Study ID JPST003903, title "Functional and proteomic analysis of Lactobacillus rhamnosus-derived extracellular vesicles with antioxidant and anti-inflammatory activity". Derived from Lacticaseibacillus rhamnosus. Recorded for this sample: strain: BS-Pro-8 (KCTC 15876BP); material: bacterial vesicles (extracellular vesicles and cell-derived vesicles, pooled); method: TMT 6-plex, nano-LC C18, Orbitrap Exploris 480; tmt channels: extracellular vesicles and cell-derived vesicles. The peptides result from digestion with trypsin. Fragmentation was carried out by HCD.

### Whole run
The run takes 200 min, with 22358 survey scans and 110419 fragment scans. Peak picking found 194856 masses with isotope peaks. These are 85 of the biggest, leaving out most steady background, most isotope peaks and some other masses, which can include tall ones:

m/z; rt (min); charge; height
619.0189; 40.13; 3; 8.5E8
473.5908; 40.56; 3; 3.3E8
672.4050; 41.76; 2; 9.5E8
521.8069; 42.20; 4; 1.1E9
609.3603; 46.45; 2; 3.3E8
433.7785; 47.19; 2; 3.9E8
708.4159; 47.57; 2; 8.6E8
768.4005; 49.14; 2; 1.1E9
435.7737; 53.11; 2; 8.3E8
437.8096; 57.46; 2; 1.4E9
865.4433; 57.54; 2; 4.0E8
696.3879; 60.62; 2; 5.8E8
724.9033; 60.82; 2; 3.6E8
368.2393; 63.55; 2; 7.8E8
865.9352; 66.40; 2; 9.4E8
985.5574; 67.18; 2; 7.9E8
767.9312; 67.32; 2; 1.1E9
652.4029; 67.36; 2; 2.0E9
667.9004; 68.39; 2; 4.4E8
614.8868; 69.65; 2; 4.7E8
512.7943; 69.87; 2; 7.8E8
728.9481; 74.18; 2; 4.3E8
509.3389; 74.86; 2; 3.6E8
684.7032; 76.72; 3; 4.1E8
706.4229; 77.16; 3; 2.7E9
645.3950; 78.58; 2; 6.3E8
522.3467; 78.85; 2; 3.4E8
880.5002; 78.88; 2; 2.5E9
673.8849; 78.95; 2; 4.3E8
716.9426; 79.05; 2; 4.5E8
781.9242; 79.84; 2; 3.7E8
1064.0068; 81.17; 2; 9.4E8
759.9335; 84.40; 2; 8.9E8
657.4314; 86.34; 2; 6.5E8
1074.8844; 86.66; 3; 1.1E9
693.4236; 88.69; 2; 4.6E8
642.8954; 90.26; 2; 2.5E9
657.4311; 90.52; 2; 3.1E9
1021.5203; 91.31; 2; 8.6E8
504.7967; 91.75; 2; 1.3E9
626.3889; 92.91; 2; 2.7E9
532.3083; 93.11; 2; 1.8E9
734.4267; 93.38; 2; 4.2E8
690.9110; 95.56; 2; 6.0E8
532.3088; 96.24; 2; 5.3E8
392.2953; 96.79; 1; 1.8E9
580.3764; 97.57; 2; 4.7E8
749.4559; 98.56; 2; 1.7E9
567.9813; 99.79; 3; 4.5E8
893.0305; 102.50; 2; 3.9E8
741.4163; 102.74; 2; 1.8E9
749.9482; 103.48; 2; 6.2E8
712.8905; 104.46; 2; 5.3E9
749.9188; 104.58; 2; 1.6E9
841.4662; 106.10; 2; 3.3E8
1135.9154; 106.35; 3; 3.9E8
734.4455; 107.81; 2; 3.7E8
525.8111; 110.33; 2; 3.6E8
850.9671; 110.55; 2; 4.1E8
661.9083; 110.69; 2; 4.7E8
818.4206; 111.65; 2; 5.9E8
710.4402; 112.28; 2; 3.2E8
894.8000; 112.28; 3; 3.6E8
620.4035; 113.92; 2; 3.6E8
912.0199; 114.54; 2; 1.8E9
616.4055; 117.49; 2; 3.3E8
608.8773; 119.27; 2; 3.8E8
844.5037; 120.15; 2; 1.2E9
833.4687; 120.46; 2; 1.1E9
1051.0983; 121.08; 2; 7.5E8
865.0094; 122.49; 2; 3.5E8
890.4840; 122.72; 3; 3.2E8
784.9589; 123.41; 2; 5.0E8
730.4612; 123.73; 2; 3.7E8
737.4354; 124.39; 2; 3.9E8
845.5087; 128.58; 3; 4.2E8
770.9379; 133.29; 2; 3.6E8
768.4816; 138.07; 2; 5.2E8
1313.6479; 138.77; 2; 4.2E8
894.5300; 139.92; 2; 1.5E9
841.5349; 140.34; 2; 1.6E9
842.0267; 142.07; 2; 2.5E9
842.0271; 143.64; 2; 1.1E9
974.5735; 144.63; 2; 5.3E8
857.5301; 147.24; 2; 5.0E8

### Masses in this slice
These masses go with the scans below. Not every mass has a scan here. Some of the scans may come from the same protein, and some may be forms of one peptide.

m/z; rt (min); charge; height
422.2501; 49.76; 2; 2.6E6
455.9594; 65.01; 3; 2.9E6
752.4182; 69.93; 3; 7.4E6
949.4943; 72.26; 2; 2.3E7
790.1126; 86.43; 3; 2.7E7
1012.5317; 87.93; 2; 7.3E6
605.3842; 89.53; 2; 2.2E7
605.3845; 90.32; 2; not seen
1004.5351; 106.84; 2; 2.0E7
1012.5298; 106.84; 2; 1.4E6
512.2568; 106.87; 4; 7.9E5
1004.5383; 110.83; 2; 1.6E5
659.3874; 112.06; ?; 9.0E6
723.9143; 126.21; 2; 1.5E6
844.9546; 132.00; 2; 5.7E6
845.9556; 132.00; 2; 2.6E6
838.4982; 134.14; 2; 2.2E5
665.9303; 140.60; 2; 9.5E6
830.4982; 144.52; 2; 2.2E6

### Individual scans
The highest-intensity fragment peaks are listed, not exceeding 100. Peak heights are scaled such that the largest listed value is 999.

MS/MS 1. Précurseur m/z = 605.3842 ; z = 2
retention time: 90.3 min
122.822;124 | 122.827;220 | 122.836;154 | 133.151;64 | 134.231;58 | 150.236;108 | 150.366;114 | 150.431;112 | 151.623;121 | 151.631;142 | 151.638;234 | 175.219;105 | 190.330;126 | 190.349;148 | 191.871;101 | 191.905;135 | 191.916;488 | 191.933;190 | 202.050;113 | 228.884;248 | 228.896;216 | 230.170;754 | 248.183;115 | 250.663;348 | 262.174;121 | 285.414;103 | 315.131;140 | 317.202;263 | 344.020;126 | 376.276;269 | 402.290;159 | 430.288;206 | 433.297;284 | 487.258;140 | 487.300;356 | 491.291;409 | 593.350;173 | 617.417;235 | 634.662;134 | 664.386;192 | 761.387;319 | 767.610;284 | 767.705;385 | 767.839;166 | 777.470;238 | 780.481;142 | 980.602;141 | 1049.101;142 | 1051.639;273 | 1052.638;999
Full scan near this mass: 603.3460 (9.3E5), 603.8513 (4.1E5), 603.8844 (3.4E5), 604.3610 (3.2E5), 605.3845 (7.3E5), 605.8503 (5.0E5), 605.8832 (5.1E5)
Candidate: (+229.16)-SIYALGK(+229.16) (99%)
Protein: Nitroreductase (CYJ91_01935, A0AAP8J303)
Peaks accounted for: cleaved tag 230.170; b1 317.202; y1 376.276; a2 402.290; b2 430.288; y2 433.297; b3 593.350; y4 617.417; b4 664.386; b5 777.470; y5 780.481

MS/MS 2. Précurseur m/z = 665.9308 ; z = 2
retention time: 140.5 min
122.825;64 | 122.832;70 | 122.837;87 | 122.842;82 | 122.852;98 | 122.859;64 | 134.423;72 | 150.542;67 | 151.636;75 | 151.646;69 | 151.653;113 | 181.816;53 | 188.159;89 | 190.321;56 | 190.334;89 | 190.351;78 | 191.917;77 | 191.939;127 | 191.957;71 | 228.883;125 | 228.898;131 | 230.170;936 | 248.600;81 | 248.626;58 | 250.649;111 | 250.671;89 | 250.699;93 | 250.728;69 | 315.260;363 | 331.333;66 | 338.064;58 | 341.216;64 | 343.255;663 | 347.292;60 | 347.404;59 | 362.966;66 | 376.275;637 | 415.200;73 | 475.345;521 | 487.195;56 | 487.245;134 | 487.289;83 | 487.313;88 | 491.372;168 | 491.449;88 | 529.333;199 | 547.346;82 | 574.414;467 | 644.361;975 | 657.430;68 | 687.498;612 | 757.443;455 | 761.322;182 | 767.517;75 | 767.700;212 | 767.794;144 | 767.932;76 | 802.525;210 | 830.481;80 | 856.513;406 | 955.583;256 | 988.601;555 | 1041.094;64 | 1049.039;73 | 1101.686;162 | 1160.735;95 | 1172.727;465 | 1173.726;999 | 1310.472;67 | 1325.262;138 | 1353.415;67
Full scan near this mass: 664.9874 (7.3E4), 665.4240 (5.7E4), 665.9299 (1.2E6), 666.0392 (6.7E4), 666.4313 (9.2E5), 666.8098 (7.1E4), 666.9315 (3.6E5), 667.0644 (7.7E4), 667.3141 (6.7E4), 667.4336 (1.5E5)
Candidate: (+229.16)-LWDIVVK(+229.16) (99%)
Protein: Nitroreductase (CYJ91_01935, A0AAP8J303)
Peaks accounted for: cleaved tag 230.170; a1 315.260; b1 343.255; y1 376.275; internal WDI 415.200; y2 475.345; b2 529.333; y3 574.414; b3 644.361; y4 687.498; b4 757.443; y5 802.525; b5 856.513; b6 955.583; y6 988.601

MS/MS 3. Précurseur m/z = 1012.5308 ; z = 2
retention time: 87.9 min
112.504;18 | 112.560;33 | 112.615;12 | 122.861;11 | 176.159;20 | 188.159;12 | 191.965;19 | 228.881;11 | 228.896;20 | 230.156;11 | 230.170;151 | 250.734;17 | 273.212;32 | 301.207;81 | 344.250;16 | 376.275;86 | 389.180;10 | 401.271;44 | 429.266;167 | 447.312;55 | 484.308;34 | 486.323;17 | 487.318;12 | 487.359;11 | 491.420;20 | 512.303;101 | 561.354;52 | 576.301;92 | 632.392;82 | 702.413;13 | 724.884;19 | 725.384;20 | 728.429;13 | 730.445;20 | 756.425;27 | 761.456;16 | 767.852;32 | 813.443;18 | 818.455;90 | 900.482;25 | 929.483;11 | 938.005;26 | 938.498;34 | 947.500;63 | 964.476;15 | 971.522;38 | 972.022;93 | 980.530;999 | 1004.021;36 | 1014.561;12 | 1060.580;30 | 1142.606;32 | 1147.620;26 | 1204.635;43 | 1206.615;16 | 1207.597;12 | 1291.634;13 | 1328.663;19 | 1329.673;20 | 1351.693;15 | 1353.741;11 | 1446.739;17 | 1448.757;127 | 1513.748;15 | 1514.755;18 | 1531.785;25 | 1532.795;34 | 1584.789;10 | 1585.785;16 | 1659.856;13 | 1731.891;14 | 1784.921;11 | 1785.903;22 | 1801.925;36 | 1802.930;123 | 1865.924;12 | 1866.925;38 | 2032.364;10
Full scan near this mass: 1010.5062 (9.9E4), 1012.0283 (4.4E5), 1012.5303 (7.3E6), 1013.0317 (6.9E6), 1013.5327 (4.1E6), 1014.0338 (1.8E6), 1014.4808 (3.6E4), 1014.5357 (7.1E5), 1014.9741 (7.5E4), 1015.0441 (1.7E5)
Candidate: (+229.16)-AQM(+15.99)PFGSIEGEANAK(+229.16) (99%)
Protein: Nitroreductase (CYJ91_01935, A0AAP8J303)
Peaks accounted for: cleaved tag 230.170; a1 273.212; b1 301.207; y1 376.275; internal PFGS 389.180; a2 401.271; b2 429.266; y2 447.312; b3-CH4SO 512.303; y3 561.354; b3 576.301; y4 632.392; y12++ 724.884; y12++ isotope 725.384; b5-CH4SO 756.425; b6-CH4SO 813.443; y6 818.455; b7-CH4SO 900.482; y7-H2O 929.483; y7 947.500; b7 964.476; prec-CH4SO++ 980.530; prec-NH3++ 1004.021; y8 1060.580; b9-CH4SO 1142.606; y9 1147.620; y10 1204.635; b11-CH4SO 1328.663; b11-CH4SO isotope 1329.673; y11 1351.693; y12 1448.757; b13-CH4SO 1513.748; b13-CH4SO isotope 1514.755; y13-CH4SO 1531.785; y13-CH4SO isotope 1532.795; b14-CH4SO 1584.789; b14-CH4SO isotope 1585.785; y14-CH4SO 1659.856

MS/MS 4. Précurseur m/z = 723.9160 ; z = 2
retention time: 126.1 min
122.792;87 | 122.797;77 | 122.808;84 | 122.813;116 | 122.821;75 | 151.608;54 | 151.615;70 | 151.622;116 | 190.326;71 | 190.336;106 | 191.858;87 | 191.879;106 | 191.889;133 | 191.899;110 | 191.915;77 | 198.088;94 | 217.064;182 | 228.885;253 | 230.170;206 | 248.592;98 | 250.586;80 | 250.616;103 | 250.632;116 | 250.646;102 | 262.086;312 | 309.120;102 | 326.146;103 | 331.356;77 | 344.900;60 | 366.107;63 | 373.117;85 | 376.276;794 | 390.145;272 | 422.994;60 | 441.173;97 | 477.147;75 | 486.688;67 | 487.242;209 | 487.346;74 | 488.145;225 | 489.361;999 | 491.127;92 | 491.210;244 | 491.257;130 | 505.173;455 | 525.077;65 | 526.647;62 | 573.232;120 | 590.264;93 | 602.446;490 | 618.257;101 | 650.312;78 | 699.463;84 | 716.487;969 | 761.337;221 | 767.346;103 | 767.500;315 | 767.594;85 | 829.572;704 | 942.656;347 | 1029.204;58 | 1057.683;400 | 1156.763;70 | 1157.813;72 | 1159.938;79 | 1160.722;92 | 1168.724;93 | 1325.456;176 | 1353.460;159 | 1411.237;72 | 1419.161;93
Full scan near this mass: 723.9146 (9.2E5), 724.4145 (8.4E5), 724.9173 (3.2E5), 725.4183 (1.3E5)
Candidate: M(+15.99)NQDLLNLLK(+229.16) (99%)
Protein: Nitroreductase (CYJ91_01935, A0AAP8J303)
Peaks accounted for: b2-CH4SO 198.088; cleaved tag 230.170; b2 262.086; b3-CH4SO 326.146; b3-NH3 373.117; y1 376.276; b3 390.145; b4-CH4SO 441.173; b4-NH3 488.145; y2 489.361; b4 505.173; a5 590.264; y3 602.446; b5 618.257; y4-NH3 699.463; y4 716.487; y5 829.572; y6 942.656; y7 1057.683; y8-NH3 1168.724

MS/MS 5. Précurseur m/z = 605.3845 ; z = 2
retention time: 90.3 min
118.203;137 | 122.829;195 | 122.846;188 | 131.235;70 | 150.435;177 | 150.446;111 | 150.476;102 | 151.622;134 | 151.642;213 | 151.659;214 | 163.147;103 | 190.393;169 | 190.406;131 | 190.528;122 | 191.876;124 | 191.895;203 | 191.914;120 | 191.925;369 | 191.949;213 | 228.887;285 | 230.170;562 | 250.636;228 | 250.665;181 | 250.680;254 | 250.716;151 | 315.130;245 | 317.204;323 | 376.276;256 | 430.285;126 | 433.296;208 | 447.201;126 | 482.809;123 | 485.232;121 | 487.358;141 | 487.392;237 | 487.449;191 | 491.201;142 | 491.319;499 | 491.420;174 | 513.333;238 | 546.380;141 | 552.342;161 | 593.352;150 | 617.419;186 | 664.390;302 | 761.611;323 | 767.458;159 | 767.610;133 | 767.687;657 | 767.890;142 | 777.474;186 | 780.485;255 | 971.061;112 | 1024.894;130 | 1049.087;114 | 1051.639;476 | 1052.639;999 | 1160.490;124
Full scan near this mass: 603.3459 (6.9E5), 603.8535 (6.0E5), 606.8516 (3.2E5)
The same precursor as scan 1 and at about the same time. Shared peaks include scan 1's b2, b3, b4, b5, y1, y2, y4 and y5.
Candidate: (+229.16)-SIYALGK(+229.16) (99%)
Protein: Nitroreductase (CYJ91_01935, A0AAP8J303)
Peaks accounted for: cleaved tag 230.170; b1 317.204; y1 376.276; b2 430.285; y2 433.296; y3 546.380; b3 593.352; y4 617.419; b4 664.390; b5 777.474; y5 780.485

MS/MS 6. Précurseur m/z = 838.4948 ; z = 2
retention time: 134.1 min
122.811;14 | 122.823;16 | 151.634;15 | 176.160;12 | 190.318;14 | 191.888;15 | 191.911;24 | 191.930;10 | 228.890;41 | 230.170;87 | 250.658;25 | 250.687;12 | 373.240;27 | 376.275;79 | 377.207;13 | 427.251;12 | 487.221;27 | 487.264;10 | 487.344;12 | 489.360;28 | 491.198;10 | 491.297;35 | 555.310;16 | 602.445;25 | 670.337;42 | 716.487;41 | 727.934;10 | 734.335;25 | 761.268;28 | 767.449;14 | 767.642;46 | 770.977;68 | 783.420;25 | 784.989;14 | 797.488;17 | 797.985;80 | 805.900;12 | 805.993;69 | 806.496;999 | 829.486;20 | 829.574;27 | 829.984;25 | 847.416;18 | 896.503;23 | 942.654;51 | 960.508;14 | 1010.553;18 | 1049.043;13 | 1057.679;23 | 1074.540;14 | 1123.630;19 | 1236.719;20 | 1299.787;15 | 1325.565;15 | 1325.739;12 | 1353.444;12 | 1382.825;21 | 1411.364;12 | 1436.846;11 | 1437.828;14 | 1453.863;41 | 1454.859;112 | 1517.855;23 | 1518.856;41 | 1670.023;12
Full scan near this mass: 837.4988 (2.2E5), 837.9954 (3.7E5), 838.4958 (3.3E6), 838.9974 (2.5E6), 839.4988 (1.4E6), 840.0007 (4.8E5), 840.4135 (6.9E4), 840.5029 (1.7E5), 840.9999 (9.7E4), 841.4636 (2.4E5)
Relative to scan 4, this peptide measures about 229.16 Da heavier. Shared peaks include that scan's y1, y2, y3, y4, y5, y6 and y7. Shifted by that mass: that scan's b4 to 734.335, b5 to 847.416.
Candidate: (+229.16)-M(+15.99)NQDLLNLLK(+229.16) (99%)
Protein: Nitroreductase (CYJ91_01935, A0AAP8J303)
Peaks accounted for: cleaved tag 230.170; y1 376.275; b1 377.207; b2-CH4SO 427.251; y2 489.360; b3-CH4SO 555.310; y3 602.445; b4-CH4SO 670.337; y4 716.487; b4 734.335; b5-CH4SO 783.420; prec-CH4SO++ 806.496; prec-H2O++ 829.486; y5 829.574; prec-NH3++ 829.984; b5 847.416; b6-CH4SO 896.503; y6 942.654; b6 960.508; b7-CH4SO 1010.553; y7 1057.679; b7 1074.540; b8-CH4SO 1123.630; b9-CH4SO 1236.719; y9 1299.787

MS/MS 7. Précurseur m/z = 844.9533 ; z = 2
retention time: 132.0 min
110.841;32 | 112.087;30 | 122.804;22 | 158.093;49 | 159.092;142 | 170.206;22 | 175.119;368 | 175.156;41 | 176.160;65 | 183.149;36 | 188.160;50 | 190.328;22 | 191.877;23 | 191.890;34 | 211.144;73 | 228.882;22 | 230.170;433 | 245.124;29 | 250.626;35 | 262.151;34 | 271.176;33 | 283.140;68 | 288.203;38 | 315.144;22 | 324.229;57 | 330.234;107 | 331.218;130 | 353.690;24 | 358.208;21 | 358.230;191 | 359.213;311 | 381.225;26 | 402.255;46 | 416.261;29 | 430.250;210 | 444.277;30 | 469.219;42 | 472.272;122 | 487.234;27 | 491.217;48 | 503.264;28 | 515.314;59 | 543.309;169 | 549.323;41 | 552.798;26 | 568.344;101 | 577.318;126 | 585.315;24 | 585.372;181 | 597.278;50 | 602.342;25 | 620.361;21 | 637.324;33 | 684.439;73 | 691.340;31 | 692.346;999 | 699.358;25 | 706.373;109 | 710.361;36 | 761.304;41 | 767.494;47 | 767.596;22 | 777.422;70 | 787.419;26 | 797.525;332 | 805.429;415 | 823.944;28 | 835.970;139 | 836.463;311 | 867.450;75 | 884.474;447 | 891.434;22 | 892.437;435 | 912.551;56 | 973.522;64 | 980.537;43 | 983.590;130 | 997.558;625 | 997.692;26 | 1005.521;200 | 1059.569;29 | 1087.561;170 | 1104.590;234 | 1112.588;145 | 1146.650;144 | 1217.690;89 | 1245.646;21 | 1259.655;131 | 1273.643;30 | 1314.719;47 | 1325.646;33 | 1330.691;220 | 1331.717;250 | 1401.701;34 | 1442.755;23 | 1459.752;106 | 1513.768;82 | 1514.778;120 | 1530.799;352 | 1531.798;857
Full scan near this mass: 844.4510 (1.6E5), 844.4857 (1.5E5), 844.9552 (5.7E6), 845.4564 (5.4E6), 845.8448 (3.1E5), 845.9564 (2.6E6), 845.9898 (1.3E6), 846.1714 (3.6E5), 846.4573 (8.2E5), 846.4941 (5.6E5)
Candidate: (+229.16)-EAFDIPANWQLR (99%)
Protein: Nitroreductase (CYJ91_01935, A0AAP8J303)
Peaks accounted for: imm R-NH3 112.087; y1-NH3 158.093; imm W 159.092; y1 175.119; internal IP-CO 183.149; internal IP 211.144; cleaved tag 230.170; y2-NH3 271.176; internal PAN 283.140; y2 288.203; internal WQ 315.144; a1 331.218; b1 359.213; a2 402.255; y3 416.261; b2 430.250; internal PANW 469.219; a3 549.323; b3 577.318; y4-NH3 585.315; internal PANWQ 597.278; y4 602.342; b4 692.346; y5-NH3 699.358; internal PANWQL 710.361; y6 787.419; b5 805.429; y7-NH3 867.450; y7 884.474; b7 973.522; y8-NH3 980.537; y8 997.558; a8 1059.569; b8 1087.561; y9 1112.588; a9 1245.646; y10 1259.655; b9 1273.643; y11 1330.691; b10 1401.701; b11 1514.778
Further peaks fit a co-eluting peptide: (+229.16)-QNAYADIVPLLSR, 2+, precursor 844.98. Ions: y2 262.151; b2 472.272; b3 543.309; y5 585.372; y6 684.439; b4 706.373; y7 797.525; b6 892.437; y8 912.551; y9 983.590; b7 1005.521; b8 1104.590; y10 1146.650; y11 1217.690; b10 1314.719

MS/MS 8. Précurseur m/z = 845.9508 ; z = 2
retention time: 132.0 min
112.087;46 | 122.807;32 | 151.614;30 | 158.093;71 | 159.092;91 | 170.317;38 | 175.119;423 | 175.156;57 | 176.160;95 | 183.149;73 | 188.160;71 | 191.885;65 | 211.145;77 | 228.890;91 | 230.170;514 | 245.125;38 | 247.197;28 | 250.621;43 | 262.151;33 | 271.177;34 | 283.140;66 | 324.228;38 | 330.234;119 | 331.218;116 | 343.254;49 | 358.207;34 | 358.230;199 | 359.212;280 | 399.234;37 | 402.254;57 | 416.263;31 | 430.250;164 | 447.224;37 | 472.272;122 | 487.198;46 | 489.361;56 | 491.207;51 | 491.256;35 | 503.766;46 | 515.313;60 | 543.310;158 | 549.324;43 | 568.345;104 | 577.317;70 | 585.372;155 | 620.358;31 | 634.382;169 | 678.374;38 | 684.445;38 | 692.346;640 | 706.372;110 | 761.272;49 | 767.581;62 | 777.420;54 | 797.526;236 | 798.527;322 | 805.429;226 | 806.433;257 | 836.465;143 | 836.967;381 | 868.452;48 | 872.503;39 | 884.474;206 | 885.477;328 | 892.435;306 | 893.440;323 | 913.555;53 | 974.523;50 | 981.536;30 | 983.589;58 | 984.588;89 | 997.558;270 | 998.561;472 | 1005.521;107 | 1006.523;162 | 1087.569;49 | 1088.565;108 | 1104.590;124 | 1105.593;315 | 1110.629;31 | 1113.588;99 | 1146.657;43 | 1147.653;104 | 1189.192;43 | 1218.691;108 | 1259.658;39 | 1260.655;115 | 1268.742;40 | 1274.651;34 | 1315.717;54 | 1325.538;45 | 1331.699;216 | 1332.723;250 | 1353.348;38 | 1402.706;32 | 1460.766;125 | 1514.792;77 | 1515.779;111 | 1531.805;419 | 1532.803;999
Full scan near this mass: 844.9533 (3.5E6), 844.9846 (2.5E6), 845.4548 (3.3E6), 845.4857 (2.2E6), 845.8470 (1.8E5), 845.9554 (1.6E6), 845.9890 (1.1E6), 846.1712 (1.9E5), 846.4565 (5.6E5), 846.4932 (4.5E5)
Candidate: (+229.16)-EAFDIPANWQLR via the M+2 peak (99%)
Protein: Nitroreductase (CYJ91_01935, A0AAP8J303)
Peaks accounted for: imm R-NH3 112.087; y1-NH3 158.093; imm W 159.092; y1 175.119; cleaved tag 230.170; y2-NH3 271.177; internal PAN 283.140; a1 331.218; b1 359.212; y3-NH3 399.234; a2 402.254; y3 416.263; b2 430.250; internal AFDI 447.224; a3 549.324; b3 577.317; b4 692.346; b5 805.429; b5 isotope 806.433; y7 884.474; y7 isotope 885.477; y8 997.558; y8 isotope 998.561; b8 1087.569; b8 isotope 1088.565; y10 1259.658; y10 isotope 1260.655; b11 1514.792

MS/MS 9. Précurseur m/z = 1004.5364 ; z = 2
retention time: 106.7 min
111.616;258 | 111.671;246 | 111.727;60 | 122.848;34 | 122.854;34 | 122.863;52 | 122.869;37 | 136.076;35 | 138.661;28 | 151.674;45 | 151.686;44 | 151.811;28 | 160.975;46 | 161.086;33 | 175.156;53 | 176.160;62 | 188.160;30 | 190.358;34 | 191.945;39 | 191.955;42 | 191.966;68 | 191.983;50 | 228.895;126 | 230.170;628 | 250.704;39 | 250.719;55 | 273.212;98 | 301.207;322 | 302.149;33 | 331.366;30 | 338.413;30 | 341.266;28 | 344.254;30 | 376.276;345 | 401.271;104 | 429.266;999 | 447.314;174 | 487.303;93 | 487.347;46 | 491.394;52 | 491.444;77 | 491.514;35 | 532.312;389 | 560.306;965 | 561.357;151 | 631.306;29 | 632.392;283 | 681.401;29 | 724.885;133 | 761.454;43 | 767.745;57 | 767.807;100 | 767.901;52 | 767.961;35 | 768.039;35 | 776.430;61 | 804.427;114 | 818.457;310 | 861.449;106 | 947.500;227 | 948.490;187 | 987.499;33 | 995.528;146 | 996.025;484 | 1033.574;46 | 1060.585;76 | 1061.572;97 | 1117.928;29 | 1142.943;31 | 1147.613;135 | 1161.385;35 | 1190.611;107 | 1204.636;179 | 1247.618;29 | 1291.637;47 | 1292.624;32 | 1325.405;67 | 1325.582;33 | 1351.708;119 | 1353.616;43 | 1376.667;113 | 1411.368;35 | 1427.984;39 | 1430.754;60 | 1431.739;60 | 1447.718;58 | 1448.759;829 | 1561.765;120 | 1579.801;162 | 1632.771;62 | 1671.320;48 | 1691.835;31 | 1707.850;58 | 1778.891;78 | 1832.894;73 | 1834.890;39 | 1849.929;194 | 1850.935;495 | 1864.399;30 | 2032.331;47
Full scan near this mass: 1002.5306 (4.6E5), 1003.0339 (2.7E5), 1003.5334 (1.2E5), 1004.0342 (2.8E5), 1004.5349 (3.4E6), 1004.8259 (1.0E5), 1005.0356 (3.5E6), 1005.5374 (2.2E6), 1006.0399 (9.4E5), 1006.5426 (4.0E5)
Compared with scan 3, this peptide measures about 15.99 Da lighter. Shared peaks include that scan's y6, y7, y8, y9, y10, y11, y12 and y12++. Shifted by that mass: scan 3's b3 to 560.306, b7 to 948.490.
Candidate: (+229.16)-AQMPFGSIEGEANAK(+229.16) (99%)
Protein: Nitroreductase (CYJ91_01935, A0AAP8J303)
Peaks accounted for: cleaved tag 230.170; a1 273.212; b1 301.207; internal PFG 302.149; y1 376.276; a2 401.271; b2 429.266; y2 447.314; a3 532.312; b3 560.306; y3 561.357; internal PFGSIE 631.306; y4 632.392; y12++ 724.885; a5 776.430; b5 804.427; y6 818.457; b6 861.449; y7 947.500; b7 948.490; prec-H2O++ 995.528; prec-NH3++ 996.025; a8 1033.574; y8 1060.585; b8 1061.572; y9 1147.613; b9 1190.611; y10 1204.636; b10 1247.618; y11 1351.708; b11 1376.667; y12-H2O 1430.754; y12-NH3 1431.739; b12 1447.718; y12 1448.759; b13 1561.765; y13 1579.801; y14 1707.850

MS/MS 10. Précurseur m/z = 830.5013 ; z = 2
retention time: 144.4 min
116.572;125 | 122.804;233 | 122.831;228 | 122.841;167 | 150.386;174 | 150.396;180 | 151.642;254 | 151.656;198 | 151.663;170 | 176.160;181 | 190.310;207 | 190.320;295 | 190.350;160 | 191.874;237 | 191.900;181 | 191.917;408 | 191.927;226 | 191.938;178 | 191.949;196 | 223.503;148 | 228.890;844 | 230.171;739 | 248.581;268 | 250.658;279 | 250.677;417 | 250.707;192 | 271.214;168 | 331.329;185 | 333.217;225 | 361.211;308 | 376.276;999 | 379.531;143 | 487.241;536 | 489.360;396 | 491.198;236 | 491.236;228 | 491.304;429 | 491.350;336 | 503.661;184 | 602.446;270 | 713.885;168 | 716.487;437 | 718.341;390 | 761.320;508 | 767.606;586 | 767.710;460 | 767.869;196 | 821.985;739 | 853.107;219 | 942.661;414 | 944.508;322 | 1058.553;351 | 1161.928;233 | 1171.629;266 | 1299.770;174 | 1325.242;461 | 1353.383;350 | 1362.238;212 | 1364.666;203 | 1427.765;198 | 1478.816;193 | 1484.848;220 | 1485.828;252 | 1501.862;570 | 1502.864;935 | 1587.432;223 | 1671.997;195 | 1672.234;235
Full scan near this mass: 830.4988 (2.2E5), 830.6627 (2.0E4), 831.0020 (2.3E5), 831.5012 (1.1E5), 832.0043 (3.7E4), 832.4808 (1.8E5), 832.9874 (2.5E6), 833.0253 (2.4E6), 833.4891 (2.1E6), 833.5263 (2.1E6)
Compared with scan 6, the neutral mass is about 15.99 Da lighter. The peaks in common include that scan's y1, y2, y3, y4 and y6. Moved by the same mass: that scan's b1 to 361.211, b4 to 718.341, b6 to 944.508, b7 to 1058.553.
Candidate: (+229.16)-MNQDLLNLLK(+229.16) (99%)
Protein: Nitroreductase (CYJ91_01935, A0AAP8J303)
Peaks accounted for: cleaved tag 230.171; a1 333.217; b1 361.211; y1 376.276; y2 489.360; y3 602.446; y4 716.487; b4 718.341; prec-NH3++ 821.985; y6 942.661; b6 944.508; b7 1058.553; b8 1171.629

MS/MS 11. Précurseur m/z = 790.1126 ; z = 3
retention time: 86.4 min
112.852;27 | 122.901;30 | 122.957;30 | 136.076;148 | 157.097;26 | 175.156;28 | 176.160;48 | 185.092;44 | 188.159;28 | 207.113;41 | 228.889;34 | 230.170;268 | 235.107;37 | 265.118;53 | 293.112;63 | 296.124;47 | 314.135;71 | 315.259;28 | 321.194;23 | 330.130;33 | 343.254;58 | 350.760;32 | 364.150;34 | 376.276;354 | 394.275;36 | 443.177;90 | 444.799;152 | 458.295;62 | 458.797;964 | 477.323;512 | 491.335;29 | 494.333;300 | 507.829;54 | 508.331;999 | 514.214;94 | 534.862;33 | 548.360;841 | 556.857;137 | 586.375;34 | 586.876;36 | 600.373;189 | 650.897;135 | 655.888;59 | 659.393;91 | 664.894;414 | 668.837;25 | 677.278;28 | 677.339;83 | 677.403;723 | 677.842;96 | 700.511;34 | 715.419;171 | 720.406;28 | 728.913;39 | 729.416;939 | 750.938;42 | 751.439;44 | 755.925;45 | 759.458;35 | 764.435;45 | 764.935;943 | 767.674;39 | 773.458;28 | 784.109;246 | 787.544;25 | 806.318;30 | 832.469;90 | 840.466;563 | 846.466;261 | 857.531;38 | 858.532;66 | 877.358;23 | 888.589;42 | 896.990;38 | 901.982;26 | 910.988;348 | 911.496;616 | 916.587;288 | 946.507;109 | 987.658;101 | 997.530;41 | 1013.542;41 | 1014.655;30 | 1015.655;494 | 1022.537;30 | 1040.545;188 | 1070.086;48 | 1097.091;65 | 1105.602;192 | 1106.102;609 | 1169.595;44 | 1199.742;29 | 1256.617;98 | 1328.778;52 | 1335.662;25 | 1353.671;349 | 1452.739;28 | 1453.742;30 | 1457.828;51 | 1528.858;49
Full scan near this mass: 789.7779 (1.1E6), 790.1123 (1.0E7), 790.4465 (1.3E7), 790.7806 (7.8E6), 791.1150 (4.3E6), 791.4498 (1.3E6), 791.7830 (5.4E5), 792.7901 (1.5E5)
Candidate: (+229.16)-LK(+229.16)SEVPSEEAYEATK(+229.16) (99%)
Protein: Nitroreductase (CYJ91_01935, A0AAP8J303)
Peaks accounted for: imm Y 136.076; internal PS-CO 157.097; internal PS 185.092; internal AY-CO 207.113; cleaved tag 230.170; internal AY 235.107; internal YE-CO 265.118; internal YE 293.112; internal PSE-H2O 296.124; internal PSE 314.135; a1 315.259; internal EEA 330.130; b1 343.254; b2++ 350.760; internal EAY 364.150; y1 376.276; b3++ 394.275; internal PSEE 443.177; b4++ 458.797; y2 477.323; b5++ 508.331; internal PSEEA 514.214; y3 548.360; b6++ 556.857; b7++ 600.373; b8-H2O++ 655.888; y4-H2O 659.393; b8++ 664.894; internal PSEEAY 677.278; y10++ 677.339; y4 677.403; y10++ isotope 677.842; b2 700.511; b9-H2O++ 720.406; b9++ 729.416; b10-H2O++ 755.925; b10++ 764.935; prec-H2O+++ 784.109; b3 787.544; y5 840.466; b11++ 846.466; a4 888.589; b12-H2O++ 901.982; b12++ 910.988; y6 911.496; b4 916.587; b13++ 946.507; a5 987.658; y14++ 1013.542; b5 1015.655; y7-H2O 1022.537; y7 1040.545; y8 1169.595; b7 1199.742; y9 1256.617; b8 1328.778; y10-H2O 1335.662; y10 1353.671; y11 1452.739; y11 isotope 1453.742; b9 1457.828; b10 1528.858

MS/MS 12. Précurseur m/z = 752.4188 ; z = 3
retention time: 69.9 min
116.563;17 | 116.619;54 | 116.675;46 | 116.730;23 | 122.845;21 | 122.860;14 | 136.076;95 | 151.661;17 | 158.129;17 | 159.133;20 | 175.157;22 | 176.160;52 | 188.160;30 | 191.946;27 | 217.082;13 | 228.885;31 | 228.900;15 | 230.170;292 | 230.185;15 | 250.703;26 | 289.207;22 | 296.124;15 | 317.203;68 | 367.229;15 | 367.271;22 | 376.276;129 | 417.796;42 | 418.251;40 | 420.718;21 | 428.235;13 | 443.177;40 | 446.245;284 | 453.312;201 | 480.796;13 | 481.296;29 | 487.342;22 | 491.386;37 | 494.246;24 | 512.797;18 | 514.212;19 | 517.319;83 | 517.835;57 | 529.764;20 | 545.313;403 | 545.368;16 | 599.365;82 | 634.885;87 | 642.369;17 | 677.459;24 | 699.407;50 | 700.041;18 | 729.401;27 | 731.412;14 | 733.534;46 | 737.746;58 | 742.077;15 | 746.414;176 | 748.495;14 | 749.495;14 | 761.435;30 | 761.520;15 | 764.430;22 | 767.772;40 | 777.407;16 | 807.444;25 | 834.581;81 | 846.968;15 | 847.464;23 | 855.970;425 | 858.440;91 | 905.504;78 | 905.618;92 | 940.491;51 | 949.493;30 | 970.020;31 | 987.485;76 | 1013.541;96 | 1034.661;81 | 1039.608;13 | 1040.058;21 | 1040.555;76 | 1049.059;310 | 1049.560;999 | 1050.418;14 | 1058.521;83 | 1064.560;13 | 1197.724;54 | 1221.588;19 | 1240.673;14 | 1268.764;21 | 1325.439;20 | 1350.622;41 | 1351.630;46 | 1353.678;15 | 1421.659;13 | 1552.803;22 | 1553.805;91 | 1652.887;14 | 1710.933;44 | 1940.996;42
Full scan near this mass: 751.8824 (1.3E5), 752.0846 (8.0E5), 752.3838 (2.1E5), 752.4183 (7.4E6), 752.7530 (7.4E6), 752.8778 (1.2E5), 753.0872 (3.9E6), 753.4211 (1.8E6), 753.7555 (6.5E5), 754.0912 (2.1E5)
Candidate: (+229.16)-SEVPSEEAYEATK(+229.16)K(+229.16) (99%)
Protein: Nitroreductase (CYJ91_01935, A0AAP8J303)
Peaks accounted for: imm Y 136.076; internal SE 217.082; cleaved tag 230.170; a1 289.207; b1 317.203; y2++ 367.271; y1 376.276; y3++ 417.796; a2 418.251; b2-H2O 428.235; internal PSEE 443.177; b2 446.245; y4++ 453.312; internal PSEEA 514.212; a3 517.319; y5++ 517.835; b3 545.313; y6++ 599.365; y7++ 634.885; b4 642.369; y8++ 699.407; b5 729.401; y2 733.534; prec-H2O+++ 746.414; y10++ 807.444; y3 834.581; y11-H2O++ 846.968; y11-NH3++ 847.464; y11++ 855.970; b6 858.440; y12++ 905.504; y4 905.618; b13++ 940.491; y13++ 970.020; b7 987.485; y5 1034.661; b8 1058.521; y6 1197.724; b9 1221.588; y7 1268.764; b10 1350.622; b10 isotope 1351.630; b11 1421.659; y11 1710.933

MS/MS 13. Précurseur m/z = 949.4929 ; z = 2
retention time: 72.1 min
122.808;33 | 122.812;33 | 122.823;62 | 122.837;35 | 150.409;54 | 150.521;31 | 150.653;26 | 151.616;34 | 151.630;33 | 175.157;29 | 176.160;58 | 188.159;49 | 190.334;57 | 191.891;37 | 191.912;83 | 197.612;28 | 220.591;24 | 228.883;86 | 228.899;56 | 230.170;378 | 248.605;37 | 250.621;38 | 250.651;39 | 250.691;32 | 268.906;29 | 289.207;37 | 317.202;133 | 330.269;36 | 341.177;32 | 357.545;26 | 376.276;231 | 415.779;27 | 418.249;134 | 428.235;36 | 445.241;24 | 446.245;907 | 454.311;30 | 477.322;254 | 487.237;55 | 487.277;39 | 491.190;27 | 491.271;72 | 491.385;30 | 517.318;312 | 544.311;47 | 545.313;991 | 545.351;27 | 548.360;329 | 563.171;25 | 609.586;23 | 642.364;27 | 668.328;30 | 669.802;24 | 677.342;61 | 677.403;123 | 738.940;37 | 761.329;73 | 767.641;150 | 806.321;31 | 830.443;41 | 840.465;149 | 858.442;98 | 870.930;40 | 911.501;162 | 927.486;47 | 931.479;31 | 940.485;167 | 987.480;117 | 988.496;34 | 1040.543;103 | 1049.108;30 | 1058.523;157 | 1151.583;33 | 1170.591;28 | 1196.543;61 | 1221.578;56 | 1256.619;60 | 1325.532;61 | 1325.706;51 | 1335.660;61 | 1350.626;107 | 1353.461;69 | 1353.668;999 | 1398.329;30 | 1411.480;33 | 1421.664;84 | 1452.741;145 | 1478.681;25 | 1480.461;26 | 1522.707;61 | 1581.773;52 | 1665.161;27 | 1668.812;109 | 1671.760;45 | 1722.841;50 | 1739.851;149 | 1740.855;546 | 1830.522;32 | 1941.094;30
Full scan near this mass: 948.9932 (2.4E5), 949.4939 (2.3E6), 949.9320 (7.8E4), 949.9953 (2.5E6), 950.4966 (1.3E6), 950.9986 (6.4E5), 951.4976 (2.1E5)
Relative to scan 12, this peptide measures about 357.26 Da lighter. Recurring here: that scan's b4, b6, b7, b8, b9, b10, b11 and y1. Moved by the same mass: scan 12's y3 to 477.322 (y2 here), y4 to 548.360 (y3 here), y5 to 677.403 (y4 here), y6 to 840.465 (y5 here), y7 to 911.501 (y6 here).
Candidate: (+229.16)-SEVPSEEAYEATK(+229.16) (99%)
Protein: Nitroreductase (CYJ91_01935, A0AAP8J303)
Peaks accounted for: cleaved tag 230.170; a1 289.207; b1 317.202; y1 376.276; a2 418.249; b2-H2O 428.235; b2 446.245; y2 477.322; a3 517.318; b3 545.313; y3 548.360; b4 642.364; y10-H2O++ 668.328; y10++ 677.342; y4 677.403; a6 830.443; y5 840.465; b6 858.442; y6 911.501; prec-H2O++ 940.485; b7 987.480; y7 1040.543; b8 1058.523; y8-H2O 1151.583; b9 1221.578; y9 1256.619; y10-H2O 1335.660; b10 1350.626; y10 1353.668; b11 1421.664; y11 1452.741; b12 1522.707; y12 1581.773

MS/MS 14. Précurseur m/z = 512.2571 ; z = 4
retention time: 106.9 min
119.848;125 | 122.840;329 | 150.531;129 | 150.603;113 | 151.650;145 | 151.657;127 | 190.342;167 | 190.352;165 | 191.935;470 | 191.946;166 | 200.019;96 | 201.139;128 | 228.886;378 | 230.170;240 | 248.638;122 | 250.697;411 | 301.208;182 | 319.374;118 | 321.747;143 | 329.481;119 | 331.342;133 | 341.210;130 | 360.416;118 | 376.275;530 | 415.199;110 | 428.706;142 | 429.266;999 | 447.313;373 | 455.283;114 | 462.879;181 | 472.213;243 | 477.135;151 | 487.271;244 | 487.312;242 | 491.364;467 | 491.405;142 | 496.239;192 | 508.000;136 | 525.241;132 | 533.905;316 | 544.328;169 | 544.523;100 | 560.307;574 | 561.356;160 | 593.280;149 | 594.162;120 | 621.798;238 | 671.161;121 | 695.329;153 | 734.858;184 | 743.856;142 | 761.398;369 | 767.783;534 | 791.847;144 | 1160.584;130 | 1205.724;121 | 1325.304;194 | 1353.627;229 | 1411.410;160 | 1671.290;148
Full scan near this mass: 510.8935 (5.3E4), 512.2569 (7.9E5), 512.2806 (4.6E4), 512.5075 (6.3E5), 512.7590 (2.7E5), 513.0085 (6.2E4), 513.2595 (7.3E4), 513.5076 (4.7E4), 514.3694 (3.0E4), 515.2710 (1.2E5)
Relative to scan 9, the neutral mass is about 37.94 Da heavier. Recurring here: that scan's b1, b2, b3, y1, y2 and y3. Shifted by that mass, divided by the ion's charge: that scan's y12++ to 743.856.
Candidate: (+229.16)-AQMPFGSIEGEANAK(+229.16) + a calcium ion in place of two protons (+37.947 Da) (site open) (90%)
Protein: Nitroreductase (CYJ91_01935, A0AAP8J303)
Peaks accounted for: cleaved tag 230.170; b1 301.208; y1 376.275; y6++ 428.706; b2 429.266; y2 447.313; prec-NH3++++ 508.000; y3-NH3 544.328; b3 560.307; y3 561.356; y9++ 593.280; y10++ 621.798; y11++ 695.329; y12-H2O++ 734.858; y12++ 743.856

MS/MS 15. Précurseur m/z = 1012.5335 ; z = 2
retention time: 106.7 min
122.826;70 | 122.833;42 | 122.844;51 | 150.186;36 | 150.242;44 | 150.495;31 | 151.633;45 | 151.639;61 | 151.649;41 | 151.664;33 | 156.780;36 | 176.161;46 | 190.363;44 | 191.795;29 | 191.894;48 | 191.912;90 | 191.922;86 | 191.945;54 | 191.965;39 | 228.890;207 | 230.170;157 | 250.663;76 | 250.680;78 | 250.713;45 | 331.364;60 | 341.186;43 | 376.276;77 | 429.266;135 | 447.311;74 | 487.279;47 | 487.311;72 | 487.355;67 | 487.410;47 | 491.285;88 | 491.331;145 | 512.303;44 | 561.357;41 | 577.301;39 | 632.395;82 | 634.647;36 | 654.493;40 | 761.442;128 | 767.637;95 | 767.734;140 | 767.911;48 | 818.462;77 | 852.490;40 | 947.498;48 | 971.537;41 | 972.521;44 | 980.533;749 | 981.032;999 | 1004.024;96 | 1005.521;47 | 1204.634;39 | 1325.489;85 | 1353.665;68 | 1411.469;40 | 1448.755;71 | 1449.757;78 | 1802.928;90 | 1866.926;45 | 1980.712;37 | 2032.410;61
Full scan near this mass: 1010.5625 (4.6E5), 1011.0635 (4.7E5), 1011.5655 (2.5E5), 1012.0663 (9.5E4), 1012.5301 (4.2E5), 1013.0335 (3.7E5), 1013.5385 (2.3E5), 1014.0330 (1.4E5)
Same precursor as scan 3, but 19 min later. Recurring here: that scan's y1, y2, y3, y4, y6, y7, y10 and y12.
Candidate: (+229.16)-AQM(+15.99)PFGSIEGEANAK(+229.16) (90%)
Protein: Nitroreductase (CYJ91_01935, A0AAP8J303)
Peaks accounted for: cleaved tag 230.170; y1 376.276; b2 429.266; y2 447.311; b3-CH4SO 512.303; y3 561.357; y4 632.395; y5 761.442; y6 818.462; y7 947.498; prec-CH4SO++ 980.533; prec-CH4SO++ isotope 981.032; prec-NH3++ 1004.024; y10 1204.634; y12 1448.755; y12 isotope 1449.757

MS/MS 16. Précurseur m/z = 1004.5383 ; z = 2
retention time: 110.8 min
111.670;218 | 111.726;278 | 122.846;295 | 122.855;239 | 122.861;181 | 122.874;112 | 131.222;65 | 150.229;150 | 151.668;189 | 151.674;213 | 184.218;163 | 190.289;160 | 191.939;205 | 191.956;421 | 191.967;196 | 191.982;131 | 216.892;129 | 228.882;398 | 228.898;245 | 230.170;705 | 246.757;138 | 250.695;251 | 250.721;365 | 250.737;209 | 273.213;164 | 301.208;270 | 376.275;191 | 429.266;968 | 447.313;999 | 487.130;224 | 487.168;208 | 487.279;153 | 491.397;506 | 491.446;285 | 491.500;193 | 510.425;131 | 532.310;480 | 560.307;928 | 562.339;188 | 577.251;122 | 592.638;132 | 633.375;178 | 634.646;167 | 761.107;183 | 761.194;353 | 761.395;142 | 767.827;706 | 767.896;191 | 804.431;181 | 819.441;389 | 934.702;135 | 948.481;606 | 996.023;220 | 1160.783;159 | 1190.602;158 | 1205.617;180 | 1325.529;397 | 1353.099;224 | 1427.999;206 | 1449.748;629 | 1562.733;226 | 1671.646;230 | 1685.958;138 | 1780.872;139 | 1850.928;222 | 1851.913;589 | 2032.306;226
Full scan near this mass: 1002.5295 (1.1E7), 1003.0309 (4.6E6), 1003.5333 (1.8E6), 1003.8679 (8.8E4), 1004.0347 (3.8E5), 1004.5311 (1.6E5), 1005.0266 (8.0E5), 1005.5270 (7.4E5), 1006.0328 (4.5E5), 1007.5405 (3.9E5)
Same precursor as scan 9, but 4 min later. The peaks in common include that scan's b1, b2, b3, b5, b7, b9, y1 and y2.
Candidate: (+229.16)-AQMPFGSIEGEANAK(+229.16) (99%)
Protein: Nitroreductase (CYJ91_01935, A0AAP8J303)
Peaks accounted for: cleaved tag 230.170; a1 273.213; b1 301.208; y1 376.275; b2 429.266; y2 447.313; a3 532.310; b3 560.307; b5 804.431; b7 948.481; prec-NH3++ 996.023; b9 1190.602

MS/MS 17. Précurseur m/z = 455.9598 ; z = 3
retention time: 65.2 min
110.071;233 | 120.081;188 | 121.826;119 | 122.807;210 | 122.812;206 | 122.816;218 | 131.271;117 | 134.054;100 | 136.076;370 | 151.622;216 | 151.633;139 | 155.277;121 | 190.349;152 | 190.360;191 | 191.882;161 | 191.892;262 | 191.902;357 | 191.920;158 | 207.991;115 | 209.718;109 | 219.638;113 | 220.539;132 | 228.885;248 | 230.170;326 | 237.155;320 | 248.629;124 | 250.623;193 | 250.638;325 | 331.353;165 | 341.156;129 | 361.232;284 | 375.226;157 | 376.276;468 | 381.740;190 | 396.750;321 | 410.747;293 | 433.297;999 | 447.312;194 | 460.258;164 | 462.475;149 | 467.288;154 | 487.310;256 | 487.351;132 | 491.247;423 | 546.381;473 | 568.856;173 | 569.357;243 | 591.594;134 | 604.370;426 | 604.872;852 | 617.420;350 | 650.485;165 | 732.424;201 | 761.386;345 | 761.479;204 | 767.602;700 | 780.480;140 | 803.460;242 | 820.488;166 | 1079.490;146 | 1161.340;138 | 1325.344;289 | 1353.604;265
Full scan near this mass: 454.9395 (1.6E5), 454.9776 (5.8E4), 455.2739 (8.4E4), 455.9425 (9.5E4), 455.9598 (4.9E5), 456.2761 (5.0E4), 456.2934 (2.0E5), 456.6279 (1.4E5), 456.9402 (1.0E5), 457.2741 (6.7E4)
Compared with scan 5, the neutral mass is about 156.10 Da heavier. Recurring here: that scan's y1, y2, y3, y4 and y5. Moved by the same mass: that scan's b4 to 820.488 (b5 here).
Candidate: (+229.16)-RSIYALGK(+229.16) (99%)
Protein: Nitroreductase (CYJ91_01935, A0AAP8J303)
Peaks accounted for: imm Y 136.076; cleaved tag 230.170; b2++ 237.155; b4++ 375.226; y1 376.276; b5++ 410.747; y2 433.297; b6++ 467.288; y3 546.381; b3-NH3 569.357; y4 617.420; b4-NH3 732.424; y5 780.480; b5-NH3 803.460; b5 820.488

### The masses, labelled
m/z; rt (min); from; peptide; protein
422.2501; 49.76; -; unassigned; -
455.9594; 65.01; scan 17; (+229.16)-RSIYALGK(+229.16); Nitroreductase (A0AAP8J303)
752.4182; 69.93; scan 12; (+229.16)-SEVPSEEAYEATK(+229.16)K(+229.16); Nitroreductase (A0AAP8J303)
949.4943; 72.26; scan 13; (+229.16)-SEVPSEEAYEATK(+229.16); Nitroreductase (A0AAP8J303)
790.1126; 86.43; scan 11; (+229.16)-LK(+229.16)SEVPSEEAYEATK(+229.16); Nitroreductase (A0AAP8J303)
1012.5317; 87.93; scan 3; (+229.16)-AQM(+15.99)PFGSIEGEANAK(+229.16); Nitroreductase (A0AAP8J303)
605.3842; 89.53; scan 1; (+229.16)-SIYALGK(+229.16); Nitroreductase (A0AAP8J303)
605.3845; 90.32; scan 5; (+229.16)-SIYALGK(+229.16); Nitroreductase (A0AAP8J303)
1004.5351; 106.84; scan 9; (+229.16)-AQMPFGSIEGEANAK(+229.16); Nitroreductase (A0AAP8J303)
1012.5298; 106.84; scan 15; (+229.16)-AQM(+15.99)PFGSIEGEANAK(+229.16); Nitroreductase (A0AAP8J303)
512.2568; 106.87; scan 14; (+229.16)-AQMPFGSIEGEANAK(+229.16) with a calcium ion in place of two protons (+37.947 Da) (unlocalised); Nitroreductase (A0AAP8J303)
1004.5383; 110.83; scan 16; (+229.16)-AQMPFGSIEGEANAK(+229.16); Nitroreductase (A0AAP8J303)
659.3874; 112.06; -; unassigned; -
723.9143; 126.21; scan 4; M(+15.99)NQDLLNLLK(+229.16); Nitroreductase (A0AAP8J303)
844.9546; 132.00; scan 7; (+229.16)-EAFDIPANWQLR; Nitroreductase (A0AAP8J303)
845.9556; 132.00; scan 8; (+229.16)-EAFDIPANWQLR via the M+2 peak; Nitroreductase (A0AAP8J303)
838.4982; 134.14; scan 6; (+229.16)-M(+15.99)NQDLLNLLK(+229.16); Nitroreductase (A0AAP8J303)
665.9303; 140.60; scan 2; (+229.16)-LWDIVVK(+229.16); Nitroreductase (A0AAP8J303)
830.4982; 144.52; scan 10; (+229.16)-MNQDLLNLLK(+229.16); Nitroreductase (A0AAP8J303)

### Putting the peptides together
- Scans 1, 2, 3, 4, 5, 6, 7, 8, 9, 10, 11, 12, 13, 14, 15, 16 and 17: 9 peptides of Nitroreductase (CYJ91_01935, A0AAP8J303). These scans cover residues 1-10, 13-20, 62-68, 70-85 and 161-187 of its 200 residues.